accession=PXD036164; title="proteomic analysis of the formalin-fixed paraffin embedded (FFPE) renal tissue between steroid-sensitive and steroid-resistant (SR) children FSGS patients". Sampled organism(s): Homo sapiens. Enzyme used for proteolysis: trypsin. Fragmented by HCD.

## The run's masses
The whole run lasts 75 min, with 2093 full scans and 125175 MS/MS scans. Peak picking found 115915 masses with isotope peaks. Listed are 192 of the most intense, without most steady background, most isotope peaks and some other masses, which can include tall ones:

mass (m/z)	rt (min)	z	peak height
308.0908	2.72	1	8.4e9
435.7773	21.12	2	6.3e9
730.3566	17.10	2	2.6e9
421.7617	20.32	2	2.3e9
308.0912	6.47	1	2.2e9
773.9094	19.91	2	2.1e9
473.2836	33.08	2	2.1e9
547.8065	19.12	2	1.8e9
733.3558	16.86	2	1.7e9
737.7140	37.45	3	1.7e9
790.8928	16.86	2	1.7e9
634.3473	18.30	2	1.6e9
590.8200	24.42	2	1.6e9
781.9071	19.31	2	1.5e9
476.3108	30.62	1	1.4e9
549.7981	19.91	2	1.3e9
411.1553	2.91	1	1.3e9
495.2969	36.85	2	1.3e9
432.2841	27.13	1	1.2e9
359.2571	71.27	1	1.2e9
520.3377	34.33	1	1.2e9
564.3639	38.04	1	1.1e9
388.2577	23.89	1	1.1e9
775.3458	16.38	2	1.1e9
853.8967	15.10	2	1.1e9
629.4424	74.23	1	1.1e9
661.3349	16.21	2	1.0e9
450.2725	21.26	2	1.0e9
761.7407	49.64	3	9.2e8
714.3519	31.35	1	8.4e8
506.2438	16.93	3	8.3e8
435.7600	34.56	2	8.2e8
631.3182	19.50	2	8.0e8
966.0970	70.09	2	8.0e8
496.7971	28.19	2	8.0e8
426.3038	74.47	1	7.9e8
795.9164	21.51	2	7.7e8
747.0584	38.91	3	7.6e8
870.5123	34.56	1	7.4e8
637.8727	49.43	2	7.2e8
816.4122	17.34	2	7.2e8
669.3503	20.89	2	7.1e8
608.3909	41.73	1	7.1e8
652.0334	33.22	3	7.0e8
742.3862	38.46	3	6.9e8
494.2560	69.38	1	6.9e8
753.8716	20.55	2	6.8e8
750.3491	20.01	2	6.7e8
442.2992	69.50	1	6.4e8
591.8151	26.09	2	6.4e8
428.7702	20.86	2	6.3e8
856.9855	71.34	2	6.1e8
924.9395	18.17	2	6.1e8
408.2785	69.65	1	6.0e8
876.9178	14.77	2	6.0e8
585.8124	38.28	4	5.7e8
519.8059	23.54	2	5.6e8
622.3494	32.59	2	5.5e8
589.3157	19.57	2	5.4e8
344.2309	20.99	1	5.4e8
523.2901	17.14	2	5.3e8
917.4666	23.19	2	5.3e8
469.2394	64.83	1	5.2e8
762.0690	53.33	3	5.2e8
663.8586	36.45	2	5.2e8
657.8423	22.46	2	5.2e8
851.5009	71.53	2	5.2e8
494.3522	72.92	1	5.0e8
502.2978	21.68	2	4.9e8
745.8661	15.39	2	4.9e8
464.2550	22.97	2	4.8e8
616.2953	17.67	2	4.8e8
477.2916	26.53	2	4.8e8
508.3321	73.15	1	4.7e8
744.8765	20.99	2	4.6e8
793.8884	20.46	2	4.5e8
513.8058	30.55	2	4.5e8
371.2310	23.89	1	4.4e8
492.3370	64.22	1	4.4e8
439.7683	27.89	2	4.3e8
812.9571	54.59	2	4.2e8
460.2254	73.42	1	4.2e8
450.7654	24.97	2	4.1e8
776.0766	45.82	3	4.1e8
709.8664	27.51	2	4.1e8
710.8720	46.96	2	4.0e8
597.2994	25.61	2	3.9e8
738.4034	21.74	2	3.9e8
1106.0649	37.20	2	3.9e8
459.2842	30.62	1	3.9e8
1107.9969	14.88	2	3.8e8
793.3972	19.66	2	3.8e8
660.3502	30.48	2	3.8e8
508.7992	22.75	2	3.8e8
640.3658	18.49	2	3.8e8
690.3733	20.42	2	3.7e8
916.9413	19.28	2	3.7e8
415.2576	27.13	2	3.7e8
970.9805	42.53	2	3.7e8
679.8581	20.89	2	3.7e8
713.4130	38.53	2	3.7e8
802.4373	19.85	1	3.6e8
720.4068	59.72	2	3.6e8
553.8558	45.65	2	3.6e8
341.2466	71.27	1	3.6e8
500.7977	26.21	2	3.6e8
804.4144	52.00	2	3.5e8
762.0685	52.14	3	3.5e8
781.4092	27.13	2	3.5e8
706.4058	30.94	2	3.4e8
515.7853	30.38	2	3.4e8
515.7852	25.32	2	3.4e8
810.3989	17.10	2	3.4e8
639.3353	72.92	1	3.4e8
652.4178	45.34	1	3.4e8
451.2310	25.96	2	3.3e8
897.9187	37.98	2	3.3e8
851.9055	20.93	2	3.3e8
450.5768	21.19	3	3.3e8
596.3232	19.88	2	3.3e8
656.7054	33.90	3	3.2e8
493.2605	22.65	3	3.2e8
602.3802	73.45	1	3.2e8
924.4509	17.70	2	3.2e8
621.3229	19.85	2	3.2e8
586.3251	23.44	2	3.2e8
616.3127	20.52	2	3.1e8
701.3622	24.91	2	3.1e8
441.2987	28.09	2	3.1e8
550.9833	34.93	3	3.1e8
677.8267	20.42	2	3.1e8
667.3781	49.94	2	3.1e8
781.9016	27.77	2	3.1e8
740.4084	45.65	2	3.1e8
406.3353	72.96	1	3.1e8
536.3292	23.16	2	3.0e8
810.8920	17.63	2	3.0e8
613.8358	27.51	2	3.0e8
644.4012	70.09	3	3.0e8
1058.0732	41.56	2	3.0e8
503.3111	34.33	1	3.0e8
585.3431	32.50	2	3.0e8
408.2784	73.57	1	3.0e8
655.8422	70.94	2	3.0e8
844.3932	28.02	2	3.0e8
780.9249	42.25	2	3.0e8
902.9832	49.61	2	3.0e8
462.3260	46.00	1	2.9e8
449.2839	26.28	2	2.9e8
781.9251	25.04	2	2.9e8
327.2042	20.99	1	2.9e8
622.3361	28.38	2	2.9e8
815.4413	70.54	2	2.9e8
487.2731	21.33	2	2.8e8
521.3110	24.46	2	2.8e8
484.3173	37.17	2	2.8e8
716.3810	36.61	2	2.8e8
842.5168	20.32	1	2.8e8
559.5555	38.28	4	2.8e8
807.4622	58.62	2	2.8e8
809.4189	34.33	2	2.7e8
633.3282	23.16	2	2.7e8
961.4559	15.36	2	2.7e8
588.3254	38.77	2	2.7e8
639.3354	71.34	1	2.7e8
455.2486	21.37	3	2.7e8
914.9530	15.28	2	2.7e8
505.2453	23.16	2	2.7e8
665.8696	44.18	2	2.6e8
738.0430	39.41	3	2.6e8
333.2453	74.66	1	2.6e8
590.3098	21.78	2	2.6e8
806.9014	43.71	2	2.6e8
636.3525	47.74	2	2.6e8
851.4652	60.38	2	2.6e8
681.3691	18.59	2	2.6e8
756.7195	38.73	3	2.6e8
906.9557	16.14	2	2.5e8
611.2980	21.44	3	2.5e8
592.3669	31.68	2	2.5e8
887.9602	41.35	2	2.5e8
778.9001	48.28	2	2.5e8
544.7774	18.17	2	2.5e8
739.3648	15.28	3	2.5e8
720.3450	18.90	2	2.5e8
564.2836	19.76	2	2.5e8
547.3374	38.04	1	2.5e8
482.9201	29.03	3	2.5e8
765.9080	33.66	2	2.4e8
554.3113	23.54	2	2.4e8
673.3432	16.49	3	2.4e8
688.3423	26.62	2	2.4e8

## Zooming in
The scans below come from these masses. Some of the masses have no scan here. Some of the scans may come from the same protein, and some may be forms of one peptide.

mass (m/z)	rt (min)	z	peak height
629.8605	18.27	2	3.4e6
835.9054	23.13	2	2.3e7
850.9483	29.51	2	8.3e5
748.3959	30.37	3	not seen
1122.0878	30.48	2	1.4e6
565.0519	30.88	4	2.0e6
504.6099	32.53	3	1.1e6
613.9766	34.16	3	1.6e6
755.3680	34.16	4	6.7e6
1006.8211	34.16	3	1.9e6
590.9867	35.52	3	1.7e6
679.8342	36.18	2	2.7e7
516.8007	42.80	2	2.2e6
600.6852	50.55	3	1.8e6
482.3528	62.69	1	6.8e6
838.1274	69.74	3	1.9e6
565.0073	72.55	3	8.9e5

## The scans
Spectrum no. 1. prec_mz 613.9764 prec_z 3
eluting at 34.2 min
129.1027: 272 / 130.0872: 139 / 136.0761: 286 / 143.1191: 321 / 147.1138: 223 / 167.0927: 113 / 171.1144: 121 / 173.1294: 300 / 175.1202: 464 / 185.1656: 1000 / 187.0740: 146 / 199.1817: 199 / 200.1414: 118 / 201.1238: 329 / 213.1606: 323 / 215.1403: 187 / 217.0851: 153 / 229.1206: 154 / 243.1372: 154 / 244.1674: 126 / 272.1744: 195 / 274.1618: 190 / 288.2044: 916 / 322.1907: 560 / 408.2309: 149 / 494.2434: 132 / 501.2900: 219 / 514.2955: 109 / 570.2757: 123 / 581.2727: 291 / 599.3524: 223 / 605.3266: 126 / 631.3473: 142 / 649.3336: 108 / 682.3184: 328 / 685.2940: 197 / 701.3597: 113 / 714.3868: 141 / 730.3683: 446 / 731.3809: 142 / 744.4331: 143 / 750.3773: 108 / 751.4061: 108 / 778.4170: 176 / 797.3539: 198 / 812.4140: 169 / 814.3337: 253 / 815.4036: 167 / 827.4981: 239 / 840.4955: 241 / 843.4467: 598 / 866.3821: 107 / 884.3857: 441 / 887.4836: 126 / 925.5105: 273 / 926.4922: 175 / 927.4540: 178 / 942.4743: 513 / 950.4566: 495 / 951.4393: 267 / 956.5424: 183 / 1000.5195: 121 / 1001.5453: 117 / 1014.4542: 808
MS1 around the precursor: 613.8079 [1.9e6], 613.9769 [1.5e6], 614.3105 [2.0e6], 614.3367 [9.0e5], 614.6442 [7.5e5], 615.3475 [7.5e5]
Labelled peaks:
175.1202	y1 +R
322.1907	y2 +F
494.2434	y4 +GD
581.2727	y5 +S
682.3184	y6 +T
797.3539	y7 +D
884.3857	y8 +S
812.4140	y14++
217.0851	b2 +TD
730.3683	b6
843.4467	b7 +I
956.5424	b8 +I
866.3821	y8-H2O
514.2955	internal DLEK[Dimethyl]
Suggested sequence: TDLEK[Dimethyl]DIISDTSGDFR (0.85)

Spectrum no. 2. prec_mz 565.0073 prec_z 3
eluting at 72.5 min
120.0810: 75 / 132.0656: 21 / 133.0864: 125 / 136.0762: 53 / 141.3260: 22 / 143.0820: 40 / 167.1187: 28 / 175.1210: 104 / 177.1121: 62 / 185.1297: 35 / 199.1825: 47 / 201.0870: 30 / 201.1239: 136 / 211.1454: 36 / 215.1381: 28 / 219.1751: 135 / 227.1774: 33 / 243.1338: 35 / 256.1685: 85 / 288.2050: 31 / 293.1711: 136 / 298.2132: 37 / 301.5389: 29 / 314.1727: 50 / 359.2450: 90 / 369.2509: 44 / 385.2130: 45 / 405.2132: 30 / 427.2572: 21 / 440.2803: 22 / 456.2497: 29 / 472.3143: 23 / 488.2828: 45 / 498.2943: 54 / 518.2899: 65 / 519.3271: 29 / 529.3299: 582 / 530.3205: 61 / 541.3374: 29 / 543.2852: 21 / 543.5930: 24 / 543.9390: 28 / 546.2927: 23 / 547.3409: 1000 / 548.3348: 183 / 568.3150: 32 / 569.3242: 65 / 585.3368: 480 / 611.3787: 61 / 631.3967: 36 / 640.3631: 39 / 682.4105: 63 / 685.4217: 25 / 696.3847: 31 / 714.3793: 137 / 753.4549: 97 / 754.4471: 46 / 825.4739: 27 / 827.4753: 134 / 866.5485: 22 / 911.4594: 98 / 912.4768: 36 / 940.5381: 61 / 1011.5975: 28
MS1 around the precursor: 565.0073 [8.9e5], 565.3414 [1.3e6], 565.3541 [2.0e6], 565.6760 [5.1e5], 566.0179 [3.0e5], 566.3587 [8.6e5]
Labelled peaks:
175.1210	y1 +R
288.2050	y2 +L
359.2450	y3 +A
488.2828	y4 +E
585.3368	y5 +P
293.1711	y5++
714.3793	y6 +E
827.4753	y7 +L
940.5381	y8 +L
1011.5975	y9 +A
143.0820	b2 +AA
256.1685	b3 +L
369.2509	b4 +L
440.2803	b5 +A
569.3242	b6 +E
682.4105	b7 +L
753.4549	b8 +A
866.5485	b9 +L
568.3150	y5-NH3
541.3374	a6
298.2132	internal ALL
314.1727	internal LAE
427.2572	internal LLAE
Suggested sequence: AALLAELALLEPEALR (0.99)

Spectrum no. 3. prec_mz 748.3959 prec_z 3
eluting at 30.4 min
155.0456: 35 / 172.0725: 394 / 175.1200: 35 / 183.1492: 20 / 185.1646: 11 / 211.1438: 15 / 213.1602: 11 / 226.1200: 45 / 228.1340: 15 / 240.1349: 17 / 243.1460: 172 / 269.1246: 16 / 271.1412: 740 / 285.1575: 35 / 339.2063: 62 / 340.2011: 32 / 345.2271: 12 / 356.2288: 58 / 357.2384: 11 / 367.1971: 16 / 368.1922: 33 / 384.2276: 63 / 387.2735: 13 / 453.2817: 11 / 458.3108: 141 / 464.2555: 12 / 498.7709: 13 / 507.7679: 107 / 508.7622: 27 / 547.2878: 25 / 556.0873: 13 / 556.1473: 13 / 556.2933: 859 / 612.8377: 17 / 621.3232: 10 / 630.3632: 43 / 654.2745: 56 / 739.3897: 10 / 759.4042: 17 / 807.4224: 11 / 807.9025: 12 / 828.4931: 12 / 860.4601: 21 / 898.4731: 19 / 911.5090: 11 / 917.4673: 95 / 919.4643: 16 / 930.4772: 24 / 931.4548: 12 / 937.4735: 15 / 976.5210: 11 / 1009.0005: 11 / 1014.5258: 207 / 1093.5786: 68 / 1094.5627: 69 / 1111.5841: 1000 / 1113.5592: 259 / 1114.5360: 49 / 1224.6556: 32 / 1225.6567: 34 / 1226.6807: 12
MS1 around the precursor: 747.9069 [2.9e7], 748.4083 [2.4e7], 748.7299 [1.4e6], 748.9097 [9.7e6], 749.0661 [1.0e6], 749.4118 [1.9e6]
Labelled peaks:
175.1200	y1 +R
387.2735	y3 +LV
828.4931	y7
621.3232	y10++ +EHM[Oxidation]
930.4772	y15++
228.1340	b2 +IN
285.1575	b3 +G
384.2276	b4 +V
630.3632	b6 +FV
898.4731	y15-CH4SO++
367.1971	b4-NH3
1113.5592	b10-H2O
1114.5360	b10-NH3
356.2288	a4
Suggested sequence: INGVFVDKEEHM[Oxidation]QVVDLVR (0.90)
Likely interfering peptide: GNVLPPGTEGDIGIR (2+), giving b2 172.0725, b3 271.1412, y3 345.2271, y4 458.3108, y7 759.4042, y10 1014.5258, y11 1111.5841

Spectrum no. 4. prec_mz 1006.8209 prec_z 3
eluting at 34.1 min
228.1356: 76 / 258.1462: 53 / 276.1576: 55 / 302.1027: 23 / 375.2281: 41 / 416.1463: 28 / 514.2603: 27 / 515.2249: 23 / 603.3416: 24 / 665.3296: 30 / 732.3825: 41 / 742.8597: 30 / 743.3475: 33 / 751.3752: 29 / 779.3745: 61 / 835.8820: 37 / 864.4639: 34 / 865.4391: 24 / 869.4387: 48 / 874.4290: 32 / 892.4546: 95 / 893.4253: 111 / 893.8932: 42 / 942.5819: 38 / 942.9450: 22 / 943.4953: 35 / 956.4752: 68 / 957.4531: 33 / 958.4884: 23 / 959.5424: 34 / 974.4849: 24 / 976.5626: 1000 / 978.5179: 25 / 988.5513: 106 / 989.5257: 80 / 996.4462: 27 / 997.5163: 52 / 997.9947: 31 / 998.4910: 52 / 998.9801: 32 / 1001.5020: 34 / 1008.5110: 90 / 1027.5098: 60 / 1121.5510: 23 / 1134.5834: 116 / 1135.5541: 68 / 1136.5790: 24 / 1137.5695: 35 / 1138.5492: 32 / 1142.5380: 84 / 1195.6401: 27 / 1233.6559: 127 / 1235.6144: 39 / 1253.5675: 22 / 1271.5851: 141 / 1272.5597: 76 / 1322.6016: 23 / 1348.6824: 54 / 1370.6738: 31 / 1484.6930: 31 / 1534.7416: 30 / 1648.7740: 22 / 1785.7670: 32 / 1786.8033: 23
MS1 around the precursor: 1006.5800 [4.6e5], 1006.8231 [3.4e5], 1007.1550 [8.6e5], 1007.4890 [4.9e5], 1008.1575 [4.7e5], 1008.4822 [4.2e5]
Labelled peaks:
276.1576	y2 +EK
375.2281	y3 +V
603.3416	y5 +EV
732.3825	y6 +E
869.4387	y7 +H
956.4752	y8 +S
1027.5098	y9 +A
514.2603	y9++
1142.5380	y10 +D
1271.5851	y11 +E
1484.6930	y13 +NV
742.8597	y13++
835.8820	y15++ +GE
1785.7670	y16 +N[Deamidated]
942.9450	y17++ +V
228.1356	b3 +AGV
779.3745	b8
892.4546	b9 +L
1134.5834	b11 +IE
1233.6559	b12 +V
1348.6824	b13 +N[Deamidated]
1534.7416	b15 +GE
1648.7740	b16 +N
874.4290	b17++ +V
1322.6016	b25++
258.1462	y2-H2O
1253.5675	y11-H2O
865.4391	b17-H2O++
751.3752	a8
864.4639	a9
302.1027	internal ADD
416.1463	internal N[Deamidated]GEN
Suggested sequence: AGVLADDHLIEVN[Deamidated]GENVEDASHEEVVEK (0.99)

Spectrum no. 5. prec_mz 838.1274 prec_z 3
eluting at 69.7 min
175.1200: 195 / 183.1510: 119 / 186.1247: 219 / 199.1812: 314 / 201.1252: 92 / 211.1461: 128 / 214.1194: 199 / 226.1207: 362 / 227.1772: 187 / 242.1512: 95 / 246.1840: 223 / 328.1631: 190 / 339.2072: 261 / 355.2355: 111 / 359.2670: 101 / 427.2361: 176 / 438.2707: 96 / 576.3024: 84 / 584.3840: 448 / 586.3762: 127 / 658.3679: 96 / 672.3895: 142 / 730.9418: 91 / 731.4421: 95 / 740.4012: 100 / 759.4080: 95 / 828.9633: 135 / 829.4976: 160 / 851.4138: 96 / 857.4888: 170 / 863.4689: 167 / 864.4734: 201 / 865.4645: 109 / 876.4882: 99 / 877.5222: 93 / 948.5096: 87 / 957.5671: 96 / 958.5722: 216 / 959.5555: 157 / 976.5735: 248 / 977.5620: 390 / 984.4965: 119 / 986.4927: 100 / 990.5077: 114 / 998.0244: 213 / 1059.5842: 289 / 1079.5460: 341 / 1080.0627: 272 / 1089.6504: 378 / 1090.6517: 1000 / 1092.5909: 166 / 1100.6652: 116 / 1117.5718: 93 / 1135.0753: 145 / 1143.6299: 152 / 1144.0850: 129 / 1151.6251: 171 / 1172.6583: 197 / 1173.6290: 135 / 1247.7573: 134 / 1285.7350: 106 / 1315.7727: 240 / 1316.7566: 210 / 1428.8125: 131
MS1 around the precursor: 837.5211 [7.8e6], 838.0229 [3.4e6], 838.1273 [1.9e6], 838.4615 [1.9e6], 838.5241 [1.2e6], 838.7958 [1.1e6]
Labelled peaks:
175.1200	y1 +R
857.4888	y8
1059.5842	y10 +TT
1172.6583	y11 +L
1285.7350	y12 +L
998.0244	y18++
1079.5460	y19++ +Y
227.1772	b2 +LL
355.2355	b3 +Q
1135.0753	y20-NH3++
990.5077	b18-NH3++
199.1812	a2
Suggested sequence: LLQYSDALEH[Carbamidomethyl]LLTTGQGVVLER (0.35)

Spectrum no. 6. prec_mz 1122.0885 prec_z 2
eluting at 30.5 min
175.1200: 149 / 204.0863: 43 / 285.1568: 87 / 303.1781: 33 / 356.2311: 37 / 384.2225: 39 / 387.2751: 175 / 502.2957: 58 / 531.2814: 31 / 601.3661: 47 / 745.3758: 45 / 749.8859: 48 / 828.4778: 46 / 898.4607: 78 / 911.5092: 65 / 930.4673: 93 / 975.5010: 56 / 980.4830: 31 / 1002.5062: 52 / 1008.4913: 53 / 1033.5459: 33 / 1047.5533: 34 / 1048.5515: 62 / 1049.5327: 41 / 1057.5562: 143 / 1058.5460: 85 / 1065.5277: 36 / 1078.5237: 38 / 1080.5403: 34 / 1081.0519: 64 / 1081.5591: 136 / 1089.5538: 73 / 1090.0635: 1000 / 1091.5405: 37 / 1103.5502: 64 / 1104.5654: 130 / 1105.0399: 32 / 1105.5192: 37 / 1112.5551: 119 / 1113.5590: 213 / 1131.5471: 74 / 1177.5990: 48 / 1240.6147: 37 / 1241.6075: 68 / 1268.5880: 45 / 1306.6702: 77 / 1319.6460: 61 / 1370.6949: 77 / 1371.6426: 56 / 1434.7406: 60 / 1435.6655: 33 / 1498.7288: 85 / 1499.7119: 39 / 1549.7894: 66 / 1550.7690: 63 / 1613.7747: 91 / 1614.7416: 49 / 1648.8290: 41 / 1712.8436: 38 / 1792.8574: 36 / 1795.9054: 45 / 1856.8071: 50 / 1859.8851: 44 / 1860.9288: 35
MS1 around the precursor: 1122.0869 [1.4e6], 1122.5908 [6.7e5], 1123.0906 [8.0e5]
Same neutral mass as scan 3, at another charge and at about the same time. The peaks in common include scan 3's b3, b4, y1, y3, y7 and y15++.
Labelled peaks:
175.1200	y1 +R
387.2751	y3 +LV
502.2957	y4 +D
601.3661	y5 +V
828.4778	y7 +QV
1241.6075	y10 +EHM[Oxidation]
1370.6949	y11 +E
749.8859	y12++ +K
1613.7747	y13 +D
1712.8436	y14 +V
1859.8851	y15 +F
930.4673	y15++
1008.4913	y17++ +GV
1065.5277	y18++ +N
285.1568	b3 +ING
384.2225	b4 +V
531.2814	b5 +F
745.3758	b7 +VD
1002.5062	b9 +KE
1131.5471	b10 +E
1306.6702	y11-CH4SO
1549.7894	y13-CH4SO
898.4607	y15-CH4SO++
1113.5590	precursor-NH3++
Suggested sequence: INGVFVDKEEHM[Oxidation]QVVDLVR (0.99)

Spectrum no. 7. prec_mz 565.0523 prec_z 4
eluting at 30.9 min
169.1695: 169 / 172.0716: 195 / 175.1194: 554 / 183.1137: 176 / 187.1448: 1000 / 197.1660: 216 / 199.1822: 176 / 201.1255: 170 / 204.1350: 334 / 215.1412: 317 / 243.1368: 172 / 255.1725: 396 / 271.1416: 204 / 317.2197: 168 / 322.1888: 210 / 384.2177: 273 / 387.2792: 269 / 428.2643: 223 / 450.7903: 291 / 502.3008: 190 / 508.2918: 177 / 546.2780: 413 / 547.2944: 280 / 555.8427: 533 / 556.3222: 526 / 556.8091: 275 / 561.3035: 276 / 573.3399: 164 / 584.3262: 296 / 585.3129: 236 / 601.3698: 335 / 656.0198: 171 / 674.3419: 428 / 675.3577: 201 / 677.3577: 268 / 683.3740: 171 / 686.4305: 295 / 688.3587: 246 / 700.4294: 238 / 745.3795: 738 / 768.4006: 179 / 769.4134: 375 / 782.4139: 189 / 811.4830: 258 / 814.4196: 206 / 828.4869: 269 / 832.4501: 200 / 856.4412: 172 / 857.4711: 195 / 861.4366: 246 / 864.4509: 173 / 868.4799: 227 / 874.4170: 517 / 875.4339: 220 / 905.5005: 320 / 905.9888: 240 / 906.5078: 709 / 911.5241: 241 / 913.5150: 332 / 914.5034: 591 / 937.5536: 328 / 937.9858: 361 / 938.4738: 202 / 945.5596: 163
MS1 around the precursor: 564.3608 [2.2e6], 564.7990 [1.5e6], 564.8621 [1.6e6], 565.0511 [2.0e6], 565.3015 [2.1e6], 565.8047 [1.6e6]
Labelled peaks:
175.1194	y1 +R
502.3008	y4 +DLV
601.3698	y5 +V
700.4294	y6 +V
828.4869	y7 +Q
814.4196	y13++
677.3577	y17+++
384.2177	b4
745.3795	b7 +FVD
243.1368	y4-NH3++
811.4830	y7-NH3
782.4139	y13-CH4SO++
Suggested sequence: INGVFVDK[Methyl]EEHM[Oxidation]QVVDLVR (0.45); alternatively INGVFVDKE[Methyl]EHM[Oxidation]QVVDLVR (0.15); alternatively INGVFVDKEE[Methyl]HM[Oxidation]QVVDLVR (0.15); alternatively INGVFVD[Methyl]KEEHM[Oxidation]QVVDLVR (0.10)
Same sequence; the site is what is uncertain.

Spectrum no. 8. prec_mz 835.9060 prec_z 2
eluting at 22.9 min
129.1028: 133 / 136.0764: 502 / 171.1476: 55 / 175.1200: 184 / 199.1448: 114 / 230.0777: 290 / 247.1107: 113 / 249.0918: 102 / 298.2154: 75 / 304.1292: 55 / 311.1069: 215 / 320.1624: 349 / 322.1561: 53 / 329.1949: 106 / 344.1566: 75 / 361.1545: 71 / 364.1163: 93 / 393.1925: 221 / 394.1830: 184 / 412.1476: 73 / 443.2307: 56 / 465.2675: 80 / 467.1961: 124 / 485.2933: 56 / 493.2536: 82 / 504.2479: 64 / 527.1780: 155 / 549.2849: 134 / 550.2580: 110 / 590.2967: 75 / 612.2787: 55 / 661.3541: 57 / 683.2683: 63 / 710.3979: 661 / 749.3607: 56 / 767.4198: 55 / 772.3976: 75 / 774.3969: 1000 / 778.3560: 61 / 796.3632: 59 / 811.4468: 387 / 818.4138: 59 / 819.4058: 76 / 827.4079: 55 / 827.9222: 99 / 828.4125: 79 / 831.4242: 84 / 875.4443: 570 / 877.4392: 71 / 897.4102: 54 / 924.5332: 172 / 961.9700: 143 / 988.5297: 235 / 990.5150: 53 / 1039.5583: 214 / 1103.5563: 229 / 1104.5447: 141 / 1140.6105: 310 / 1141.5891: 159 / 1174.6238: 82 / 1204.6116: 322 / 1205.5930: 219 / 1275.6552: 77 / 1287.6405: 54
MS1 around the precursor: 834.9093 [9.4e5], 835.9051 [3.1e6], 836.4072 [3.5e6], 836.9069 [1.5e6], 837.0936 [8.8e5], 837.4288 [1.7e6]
Labelled peaks:
175.1200	y1 +R
322.1561	y2 +M[Oxidation]
393.1925	y3 +A
549.2849	y5 +GV
774.3969	y7 +PQ
875.4443	y8 +T
988.5297	y9 +I
1103.5563	y10 +D
1204.6116	y11 +T
320.1624	b3 +GVY
467.1961	b4 +M[Oxidation]
683.2683	b6 +TD
796.3632	b7 +I
897.4102	b8 +T
329.1949	y3-CH4SO
710.3979	y7-CH4SO
811.4468	y8-CH4SO
924.5332	y9-CH4SO
1039.5583	y10-CH4SO
1140.6105	y11-CH4SO
1287.6405	y12-CH4SO
504.2479	b5-CH4SO
129.1028	a2
249.0918	internal M[Oxidation]T
311.1069	internal YM[Oxidation]
364.1163	internal M[Oxidation]TD
136.0764	imm. Y
Suggested sequence: GVYM[Oxidation]TDITPQGVAM[Oxidation]R (0.99)

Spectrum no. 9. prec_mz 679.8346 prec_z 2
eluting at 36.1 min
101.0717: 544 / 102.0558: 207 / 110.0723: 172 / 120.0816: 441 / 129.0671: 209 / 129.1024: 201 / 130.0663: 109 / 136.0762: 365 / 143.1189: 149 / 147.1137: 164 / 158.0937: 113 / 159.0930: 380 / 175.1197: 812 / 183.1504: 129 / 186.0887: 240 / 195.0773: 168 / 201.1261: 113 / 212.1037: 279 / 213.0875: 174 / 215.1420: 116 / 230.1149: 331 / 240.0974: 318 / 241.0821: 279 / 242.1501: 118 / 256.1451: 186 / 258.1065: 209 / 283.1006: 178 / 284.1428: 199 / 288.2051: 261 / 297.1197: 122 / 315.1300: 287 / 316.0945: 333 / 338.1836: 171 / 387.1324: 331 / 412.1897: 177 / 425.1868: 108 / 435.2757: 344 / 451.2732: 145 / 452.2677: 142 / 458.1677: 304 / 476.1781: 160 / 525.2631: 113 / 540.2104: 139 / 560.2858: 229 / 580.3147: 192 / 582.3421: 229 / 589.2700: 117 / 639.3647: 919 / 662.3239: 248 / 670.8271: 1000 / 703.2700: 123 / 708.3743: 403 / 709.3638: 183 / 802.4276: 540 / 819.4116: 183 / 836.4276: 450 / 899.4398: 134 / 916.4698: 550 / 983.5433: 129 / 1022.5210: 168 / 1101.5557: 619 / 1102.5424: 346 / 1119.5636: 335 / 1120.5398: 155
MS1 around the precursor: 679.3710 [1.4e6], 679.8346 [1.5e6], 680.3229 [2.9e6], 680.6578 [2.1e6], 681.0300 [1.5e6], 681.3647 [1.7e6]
Labelled peaks:
175.1197	y1 +R
288.2051	y2 +L
435.2757	y3 +F
582.3421	y4 +F
639.3647	y5 +G
802.4276	y6 +Y
916.4698	y7 +N
1101.5557	y9 +GQ
258.1065	b2 +QE
315.1300	b3 +G
158.0937	y1-NH3
899.4398	y7-NH3
240.0974	b2-H2O
241.0821	b2-NH3
297.1197	b3-H2O
540.2104	b5-NH3
703.2700	b6-NH3
101.0717	a1
230.1149	a2
670.8271	precursor-H2O++
186.0887	internal GQ
102.0558	imm. E
120.0816	imm. F
136.0762	imm. Y
Suggested sequence: QEGQNYGFFLR (0.99)
Likely interfering peptide: EGM[Oxidation]AALQSDPWQQELYR (3+), giving y2 338.1836, y4 580.3147, b6 589.2700, y5 708.3743, y6 836.4276, y8 1119.5636

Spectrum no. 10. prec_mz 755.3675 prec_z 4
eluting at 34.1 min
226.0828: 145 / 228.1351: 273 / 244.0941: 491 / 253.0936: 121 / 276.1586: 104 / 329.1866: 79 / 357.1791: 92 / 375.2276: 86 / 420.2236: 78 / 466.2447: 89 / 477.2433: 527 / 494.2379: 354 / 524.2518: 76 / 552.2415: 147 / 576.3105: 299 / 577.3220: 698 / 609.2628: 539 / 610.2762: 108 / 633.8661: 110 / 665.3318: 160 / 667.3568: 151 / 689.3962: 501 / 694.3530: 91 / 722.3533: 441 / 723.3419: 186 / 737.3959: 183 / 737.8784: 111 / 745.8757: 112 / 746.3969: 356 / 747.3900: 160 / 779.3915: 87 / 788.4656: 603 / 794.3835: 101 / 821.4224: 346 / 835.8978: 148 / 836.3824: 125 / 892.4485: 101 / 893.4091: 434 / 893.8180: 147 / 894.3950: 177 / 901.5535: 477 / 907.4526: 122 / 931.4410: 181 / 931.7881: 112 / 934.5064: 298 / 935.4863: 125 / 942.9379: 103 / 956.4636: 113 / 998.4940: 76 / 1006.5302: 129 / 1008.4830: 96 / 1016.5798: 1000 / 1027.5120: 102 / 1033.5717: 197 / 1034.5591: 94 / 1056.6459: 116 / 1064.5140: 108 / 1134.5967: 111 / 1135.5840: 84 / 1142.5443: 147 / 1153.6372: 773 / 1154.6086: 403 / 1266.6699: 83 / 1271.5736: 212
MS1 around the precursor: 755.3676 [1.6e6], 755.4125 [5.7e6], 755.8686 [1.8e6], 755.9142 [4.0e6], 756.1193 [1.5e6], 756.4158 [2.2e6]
The same neutral mass as scan 4, in a different charge state and at about the same time. Shared peaks include scan 4's y2, y3, y8, y9, y10, y11, y15++ and y17++.
Labelled peaks:
276.1586	y2 +EK
375.2276	y3 +V
956.4636	y8
1027.5120	y9 +A
1142.5443	y10 +D
1271.5736	y11 +E
835.8978	y15++
893.4091	y16++ +N[Deamidated]
942.9379	y17++ +V
228.1351	b3 +AGV
779.3915	b8
892.4485	b9 +L
1134.5967	b11 +IE
694.3530	b14-H2O++
Suggested sequence: AGVLADDHLIEVN[Deamidated]GENVEDASHEEVVEK (0.65); alternatively AGVLADDHLIEVNGEN[Deamidated]VEDASHEEVVEK (0.25)
Same sequence; the site is what is uncertain.

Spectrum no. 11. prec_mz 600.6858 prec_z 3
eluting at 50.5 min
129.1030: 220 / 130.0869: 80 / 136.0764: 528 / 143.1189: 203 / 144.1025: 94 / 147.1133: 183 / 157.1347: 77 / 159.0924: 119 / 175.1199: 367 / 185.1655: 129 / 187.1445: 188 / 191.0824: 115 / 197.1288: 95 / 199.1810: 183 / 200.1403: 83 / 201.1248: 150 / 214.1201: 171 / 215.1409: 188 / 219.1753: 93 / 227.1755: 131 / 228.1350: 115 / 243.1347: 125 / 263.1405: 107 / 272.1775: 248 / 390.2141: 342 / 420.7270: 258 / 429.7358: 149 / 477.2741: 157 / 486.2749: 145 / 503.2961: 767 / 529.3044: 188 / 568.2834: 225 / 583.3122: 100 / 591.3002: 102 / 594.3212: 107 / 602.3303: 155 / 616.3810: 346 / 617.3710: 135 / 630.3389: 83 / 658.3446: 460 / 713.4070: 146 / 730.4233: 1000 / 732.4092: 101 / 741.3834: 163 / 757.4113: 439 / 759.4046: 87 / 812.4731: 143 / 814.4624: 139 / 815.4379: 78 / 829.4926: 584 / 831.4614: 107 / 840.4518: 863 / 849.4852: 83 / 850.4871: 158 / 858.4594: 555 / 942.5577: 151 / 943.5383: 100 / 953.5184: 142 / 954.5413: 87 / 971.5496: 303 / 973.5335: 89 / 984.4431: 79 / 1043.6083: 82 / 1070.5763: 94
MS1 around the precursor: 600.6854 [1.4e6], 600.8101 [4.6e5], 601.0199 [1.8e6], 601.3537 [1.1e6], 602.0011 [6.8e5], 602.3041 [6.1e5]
Labelled peaks:
175.1199	y1 +R
390.2141	y3 +TN
503.2961	y4 +L
616.3810	y5 +I
730.4233	y6 +N
829.4926	y7 +V
529.3044	b5
658.3446	b6 +E
757.4113	b7 +V
858.4594	b8 +T
429.7358	b8++
971.5496	b9 +I
486.2749	b9++
713.4070	y6-NH3
812.4731	y7-NH3
840.4518	b8-H2O
420.7270	b8-H2O++
477.2741	b9-H2O++
187.1445	internal TI-CO
197.1288	internal TI-H2O
199.1810	internal IL-CO
200.1403	internal NI-CO
201.1248	internal VT
214.1201	internal VN
215.1409	internal TI
227.1755	internal IL
228.1350	internal NI
Suggested sequence: TK[Dimethyl]GVDEVTIVNILTNR (0.80)

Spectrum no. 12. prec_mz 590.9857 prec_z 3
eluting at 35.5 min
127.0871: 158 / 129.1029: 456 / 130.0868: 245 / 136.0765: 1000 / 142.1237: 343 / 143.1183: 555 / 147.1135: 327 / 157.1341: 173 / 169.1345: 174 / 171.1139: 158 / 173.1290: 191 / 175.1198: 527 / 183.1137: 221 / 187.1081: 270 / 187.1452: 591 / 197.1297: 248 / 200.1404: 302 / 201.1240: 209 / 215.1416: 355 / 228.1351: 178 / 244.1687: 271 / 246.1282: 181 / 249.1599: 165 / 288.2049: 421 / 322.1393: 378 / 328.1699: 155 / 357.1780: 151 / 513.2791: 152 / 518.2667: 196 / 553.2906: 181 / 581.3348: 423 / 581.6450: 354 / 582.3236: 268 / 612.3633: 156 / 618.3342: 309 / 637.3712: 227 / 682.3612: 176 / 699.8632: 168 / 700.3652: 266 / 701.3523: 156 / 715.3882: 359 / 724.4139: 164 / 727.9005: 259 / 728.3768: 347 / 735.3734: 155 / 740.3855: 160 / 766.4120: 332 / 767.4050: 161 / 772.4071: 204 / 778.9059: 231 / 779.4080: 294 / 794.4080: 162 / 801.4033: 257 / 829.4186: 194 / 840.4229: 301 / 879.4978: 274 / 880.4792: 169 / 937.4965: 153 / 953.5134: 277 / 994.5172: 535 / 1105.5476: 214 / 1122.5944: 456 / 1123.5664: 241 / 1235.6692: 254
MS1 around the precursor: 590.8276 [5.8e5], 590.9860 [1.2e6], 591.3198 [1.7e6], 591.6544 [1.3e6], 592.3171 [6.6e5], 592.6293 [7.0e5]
Labelled peaks:
147.1135	y1 +K
637.3712	y5
766.4120	y6 +E
879.4978	y7 +I
994.5172	y8 +D
1122.5944	y9 +Q
1235.6692	y10 +L
618.3342	y10++
699.8632	y11++ +Y
735.3734	y12++ +A
778.9059	y13++ +S
829.4186	y14++ +T
215.1416	b2 +IT
129.1029	y1-H2O
130.0868	y1-NH3
1105.5476	y9-NH3
553.2906	y9-NH3++
197.1297	b2-H2O
518.2667	b5-H2O
187.1452	a2
322.1393	internal SAY
357.1780	internal LQD
136.0765	imm. Y
700.3652	y11++ isotope
779.4080	y13++ isotope
Suggested sequence: ITSAYLQDIENAYK[Methyl]K (0.85)

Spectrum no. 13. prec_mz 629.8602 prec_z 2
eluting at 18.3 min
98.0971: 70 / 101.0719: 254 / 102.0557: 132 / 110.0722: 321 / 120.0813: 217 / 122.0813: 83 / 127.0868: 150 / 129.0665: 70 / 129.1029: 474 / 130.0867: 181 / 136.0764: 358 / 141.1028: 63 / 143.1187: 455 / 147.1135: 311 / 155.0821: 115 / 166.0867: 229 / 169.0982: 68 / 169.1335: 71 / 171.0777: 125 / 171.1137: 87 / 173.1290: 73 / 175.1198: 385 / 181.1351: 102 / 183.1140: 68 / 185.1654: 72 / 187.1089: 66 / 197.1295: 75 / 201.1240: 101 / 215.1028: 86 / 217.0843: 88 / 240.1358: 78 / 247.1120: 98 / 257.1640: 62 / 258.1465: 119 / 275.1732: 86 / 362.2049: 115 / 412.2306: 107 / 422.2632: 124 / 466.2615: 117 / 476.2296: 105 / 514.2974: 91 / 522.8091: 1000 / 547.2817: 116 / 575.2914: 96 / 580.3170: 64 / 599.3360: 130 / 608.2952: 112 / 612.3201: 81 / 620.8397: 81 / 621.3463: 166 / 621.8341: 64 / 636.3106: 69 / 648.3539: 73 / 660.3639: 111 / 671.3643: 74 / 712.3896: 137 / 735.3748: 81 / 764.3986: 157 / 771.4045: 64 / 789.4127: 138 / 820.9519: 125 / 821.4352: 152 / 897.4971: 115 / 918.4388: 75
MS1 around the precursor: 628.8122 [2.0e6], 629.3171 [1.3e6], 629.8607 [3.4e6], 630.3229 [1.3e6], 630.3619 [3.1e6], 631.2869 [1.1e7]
Labelled peaks:
147.1135	y1 +K
275.1732	y2 +Q
362.2049	y3 +S
547.2817	y5 +GQ
660.3639	y6 +L
789.4127	y7 +E
466.2615	y8++ +K[Methyl]
522.8091	y9++ +L
580.3170	y10++ +D
215.1028	b2 +VD
599.3360	b5 +LK[Methyl]E
897.4971	b8 +LGQ
129.1029	y1-H2O
130.0867	y1-NH3
258.1465	y2-NH3
771.4045	y7-H2O
514.2974	y9-NH3++
187.1089	a2
620.8397	precursor-H2O++
621.3463	precursor-NH3++
101.0719	imm. Q
102.0557	imm. E
Suggested sequence: VDLK[Methyl]ELGQSQK (0.90)

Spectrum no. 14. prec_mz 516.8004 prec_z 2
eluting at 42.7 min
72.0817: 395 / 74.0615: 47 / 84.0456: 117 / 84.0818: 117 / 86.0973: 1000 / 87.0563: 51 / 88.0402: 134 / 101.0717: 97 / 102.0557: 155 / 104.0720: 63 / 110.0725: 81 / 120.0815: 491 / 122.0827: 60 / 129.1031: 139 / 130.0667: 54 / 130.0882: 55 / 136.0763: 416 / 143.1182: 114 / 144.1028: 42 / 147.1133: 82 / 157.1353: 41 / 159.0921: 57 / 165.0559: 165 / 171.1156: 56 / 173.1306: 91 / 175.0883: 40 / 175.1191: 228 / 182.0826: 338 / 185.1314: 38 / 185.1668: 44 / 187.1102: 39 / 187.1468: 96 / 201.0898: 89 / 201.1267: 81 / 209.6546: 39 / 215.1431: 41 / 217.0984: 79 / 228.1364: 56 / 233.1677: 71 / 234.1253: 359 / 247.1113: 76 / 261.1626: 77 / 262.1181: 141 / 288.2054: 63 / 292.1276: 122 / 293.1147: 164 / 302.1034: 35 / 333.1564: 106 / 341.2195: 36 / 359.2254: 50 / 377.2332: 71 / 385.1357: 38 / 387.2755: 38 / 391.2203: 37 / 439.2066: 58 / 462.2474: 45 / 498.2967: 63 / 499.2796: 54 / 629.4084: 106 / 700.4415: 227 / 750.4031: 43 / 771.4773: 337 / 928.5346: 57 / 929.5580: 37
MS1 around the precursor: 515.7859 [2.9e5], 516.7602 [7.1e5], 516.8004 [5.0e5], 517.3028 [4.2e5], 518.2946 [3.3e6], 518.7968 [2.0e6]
Labelled peaks:
175.1191	y1 +R
288.2054	y2 +L
387.2755	y3 +V
629.4084	y5 +LE
700.4415	y6 +A
771.4773	y7 +A
262.1181	b2 +NF
333.1564	b3 +A
498.2967	y4-H2O
499.2796	y4-NH3
377.2332	y7-H2O++
87.0563	a1
234.1253	a2
157.1353	internal AL-CO
185.1314	internal AL
72.0817	imm. V
84.0456	imm. E-H2O
86.0973	imm. L/I
102.0557	imm. E
120.0815	imm. F
Suggested sequence: NFAALEVLR (0.99)

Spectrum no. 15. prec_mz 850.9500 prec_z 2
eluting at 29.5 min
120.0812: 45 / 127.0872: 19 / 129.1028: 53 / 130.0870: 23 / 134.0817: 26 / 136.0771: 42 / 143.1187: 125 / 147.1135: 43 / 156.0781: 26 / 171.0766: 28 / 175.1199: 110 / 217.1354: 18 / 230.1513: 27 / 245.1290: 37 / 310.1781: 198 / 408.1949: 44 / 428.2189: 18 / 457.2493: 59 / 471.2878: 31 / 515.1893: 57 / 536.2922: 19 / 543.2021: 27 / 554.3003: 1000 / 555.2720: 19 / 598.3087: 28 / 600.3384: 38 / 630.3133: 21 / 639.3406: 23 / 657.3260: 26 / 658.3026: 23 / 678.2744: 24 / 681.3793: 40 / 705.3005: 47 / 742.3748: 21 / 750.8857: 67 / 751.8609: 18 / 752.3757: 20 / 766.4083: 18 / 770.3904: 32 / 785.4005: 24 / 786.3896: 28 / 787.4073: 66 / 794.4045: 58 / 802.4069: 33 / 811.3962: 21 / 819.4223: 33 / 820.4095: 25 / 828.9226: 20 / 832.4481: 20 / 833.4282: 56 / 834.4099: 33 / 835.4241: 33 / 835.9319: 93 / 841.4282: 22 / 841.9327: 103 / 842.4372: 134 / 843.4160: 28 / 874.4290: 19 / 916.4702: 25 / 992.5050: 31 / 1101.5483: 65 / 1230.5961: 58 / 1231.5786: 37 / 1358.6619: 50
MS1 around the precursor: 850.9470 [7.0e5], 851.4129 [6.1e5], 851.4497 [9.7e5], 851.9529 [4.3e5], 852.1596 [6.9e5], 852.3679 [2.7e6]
Compared with scan 9, the neutral mass is about 342.23 Da heavier. Recurring here: that scan's y1, y7 and y9. Shifted by that mass: scan 9's b2 to 600.3384 (b5 here).
Labelled peaks:
175.1199	y1 +R
916.4702	y7
1101.5483	y9 +GQ
1230.5961	y10 +E
1358.6619	y11 +Q
750.8857	y12++ +K[Methyl]
794.4045	y13++ +S
471.2878	b4
600.3384	b5 +E
742.3748	y12-NH3++
639.3406	b6-H2O
841.9327	precursor-H2O++
842.4372	precursor-NH3++
120.0812	imm. F
136.0771	imm. Y
Suggested sequence: LSK[Methyl]QEGQNYGFFLR (0.90)

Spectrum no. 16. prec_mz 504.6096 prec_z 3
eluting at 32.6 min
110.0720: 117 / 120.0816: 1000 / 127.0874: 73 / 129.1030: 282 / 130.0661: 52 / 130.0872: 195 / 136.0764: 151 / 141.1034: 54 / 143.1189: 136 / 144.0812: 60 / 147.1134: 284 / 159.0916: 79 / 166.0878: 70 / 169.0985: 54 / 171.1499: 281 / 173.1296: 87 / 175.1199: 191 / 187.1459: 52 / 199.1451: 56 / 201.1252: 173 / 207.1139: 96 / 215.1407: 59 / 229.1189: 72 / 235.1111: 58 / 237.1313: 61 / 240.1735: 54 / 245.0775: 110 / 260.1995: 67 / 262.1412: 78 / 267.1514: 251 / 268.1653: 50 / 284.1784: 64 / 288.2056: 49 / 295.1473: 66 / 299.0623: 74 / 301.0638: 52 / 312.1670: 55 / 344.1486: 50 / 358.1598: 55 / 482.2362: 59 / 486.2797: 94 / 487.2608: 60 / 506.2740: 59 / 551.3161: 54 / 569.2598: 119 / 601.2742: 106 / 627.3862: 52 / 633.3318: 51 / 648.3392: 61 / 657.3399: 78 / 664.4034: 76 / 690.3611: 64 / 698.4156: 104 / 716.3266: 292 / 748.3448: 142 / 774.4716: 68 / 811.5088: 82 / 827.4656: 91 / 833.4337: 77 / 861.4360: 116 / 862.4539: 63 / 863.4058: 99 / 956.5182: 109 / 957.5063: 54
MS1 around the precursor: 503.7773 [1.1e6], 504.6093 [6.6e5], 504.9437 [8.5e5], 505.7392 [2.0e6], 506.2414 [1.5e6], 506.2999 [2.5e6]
Labelled peaks:
147.1134	y1 +K
262.1412	y2 +D
551.3161	y4 +K[Methyl]F
664.4034	y5 +L
827.4656	y6 +Y
956.5182	y7 +E
657.3399	y10++ +EDI
199.1451	b2 +VV
129.1030	y1-H2O
130.0872	y1-NH3
648.3392	y10-H2O++
171.1499	a2
344.1486	internal VED
358.1598	internal EDI
120.0816	imm. F
136.0764	imm. Y
Suggested sequence: VVEDIEYLK[Methyl]FDK (0.85)

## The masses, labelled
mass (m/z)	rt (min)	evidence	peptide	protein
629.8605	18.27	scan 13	VDLK[Methyl]ELGQSQK	PDZK1
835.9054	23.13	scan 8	GVYM[Oxidation]TDITPQGVAM[Oxidation]R	PDZK1 (or a close relative)
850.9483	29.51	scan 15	LSK[Methyl]QEGQNYGFFLR	PDZK1
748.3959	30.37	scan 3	INGVFVDKEEHM[Oxidation]QVVDLVR	PDZK1
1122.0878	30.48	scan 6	INGVFVDKEEHM[Oxidation]QVVDLVR	PDZK1
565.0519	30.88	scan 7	INGVFVDK[Methyl]EEHM[Oxidation]QVVDLVR (site uncertain)	PDZK1
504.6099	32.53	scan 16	VVEDIEYLK[Methyl]FDK	NDUFA10
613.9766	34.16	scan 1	TDLEK[Dimethyl]DIISDTSGDFR	ANXA2 (or a close relative)
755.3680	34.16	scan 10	AGVLADDHLIEVN[Deamidated]GENVEDASHEEVVEK (site uncertain)	PDZK1 (or a close relative)
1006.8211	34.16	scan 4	AGVLADDHLIEVN[Deamidated]GENVEDASHEEVVEK	PDZK1 (or a close relative)
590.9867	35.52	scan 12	ITSAYLQDIENAYK[Methyl]K	NDUFA10
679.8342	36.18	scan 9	QEGQNYGFFLR	PDZK1
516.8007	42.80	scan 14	NFAALEVLR	UAP1L1
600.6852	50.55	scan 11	TK[Dimethyl]GVDEVTIVNILTNR (uncertain)	ANXA2, if the peptide is right
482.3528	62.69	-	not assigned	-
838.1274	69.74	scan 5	LLQYSDALEH[Carbamidomethyl]LLTTGQGVVLER (only a guess)	NDUFA10, if the peptide is right
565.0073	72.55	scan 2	AALLAELALLEPEALR	UAP1L1

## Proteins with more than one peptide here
- Scans 2 and 14: 2 peptides of UDP-N-acetylhexosamine pyrophosphorylase-like protein 1 (UAP1L1, Q3KQV9). These scans cover residues 32-47 and 394-402 of its 507 residues.
- Scans 3, 4, 6, 7, 8, 9, 10, 13 and 15: 6 peptides of Na(+)/H(+) exchange regulatory cofactor NHE-RF3 (PDZK1, Q5T2W1). These scans cover residues 12-25, 58-76, 100-110 and 157-199 of its 519 residues. 2 of the peptides could also come from a close relative.
- Scans 12 and 16: 2 peptides of NADH dehydrogenase [ubiquinone] 1 alpha subcomplex subunit 10, mitochondrial (NDUFA10, O95299). These scans cover residues 229-243 and 269-280 of its 355 residues. Scan 5 may belong here too.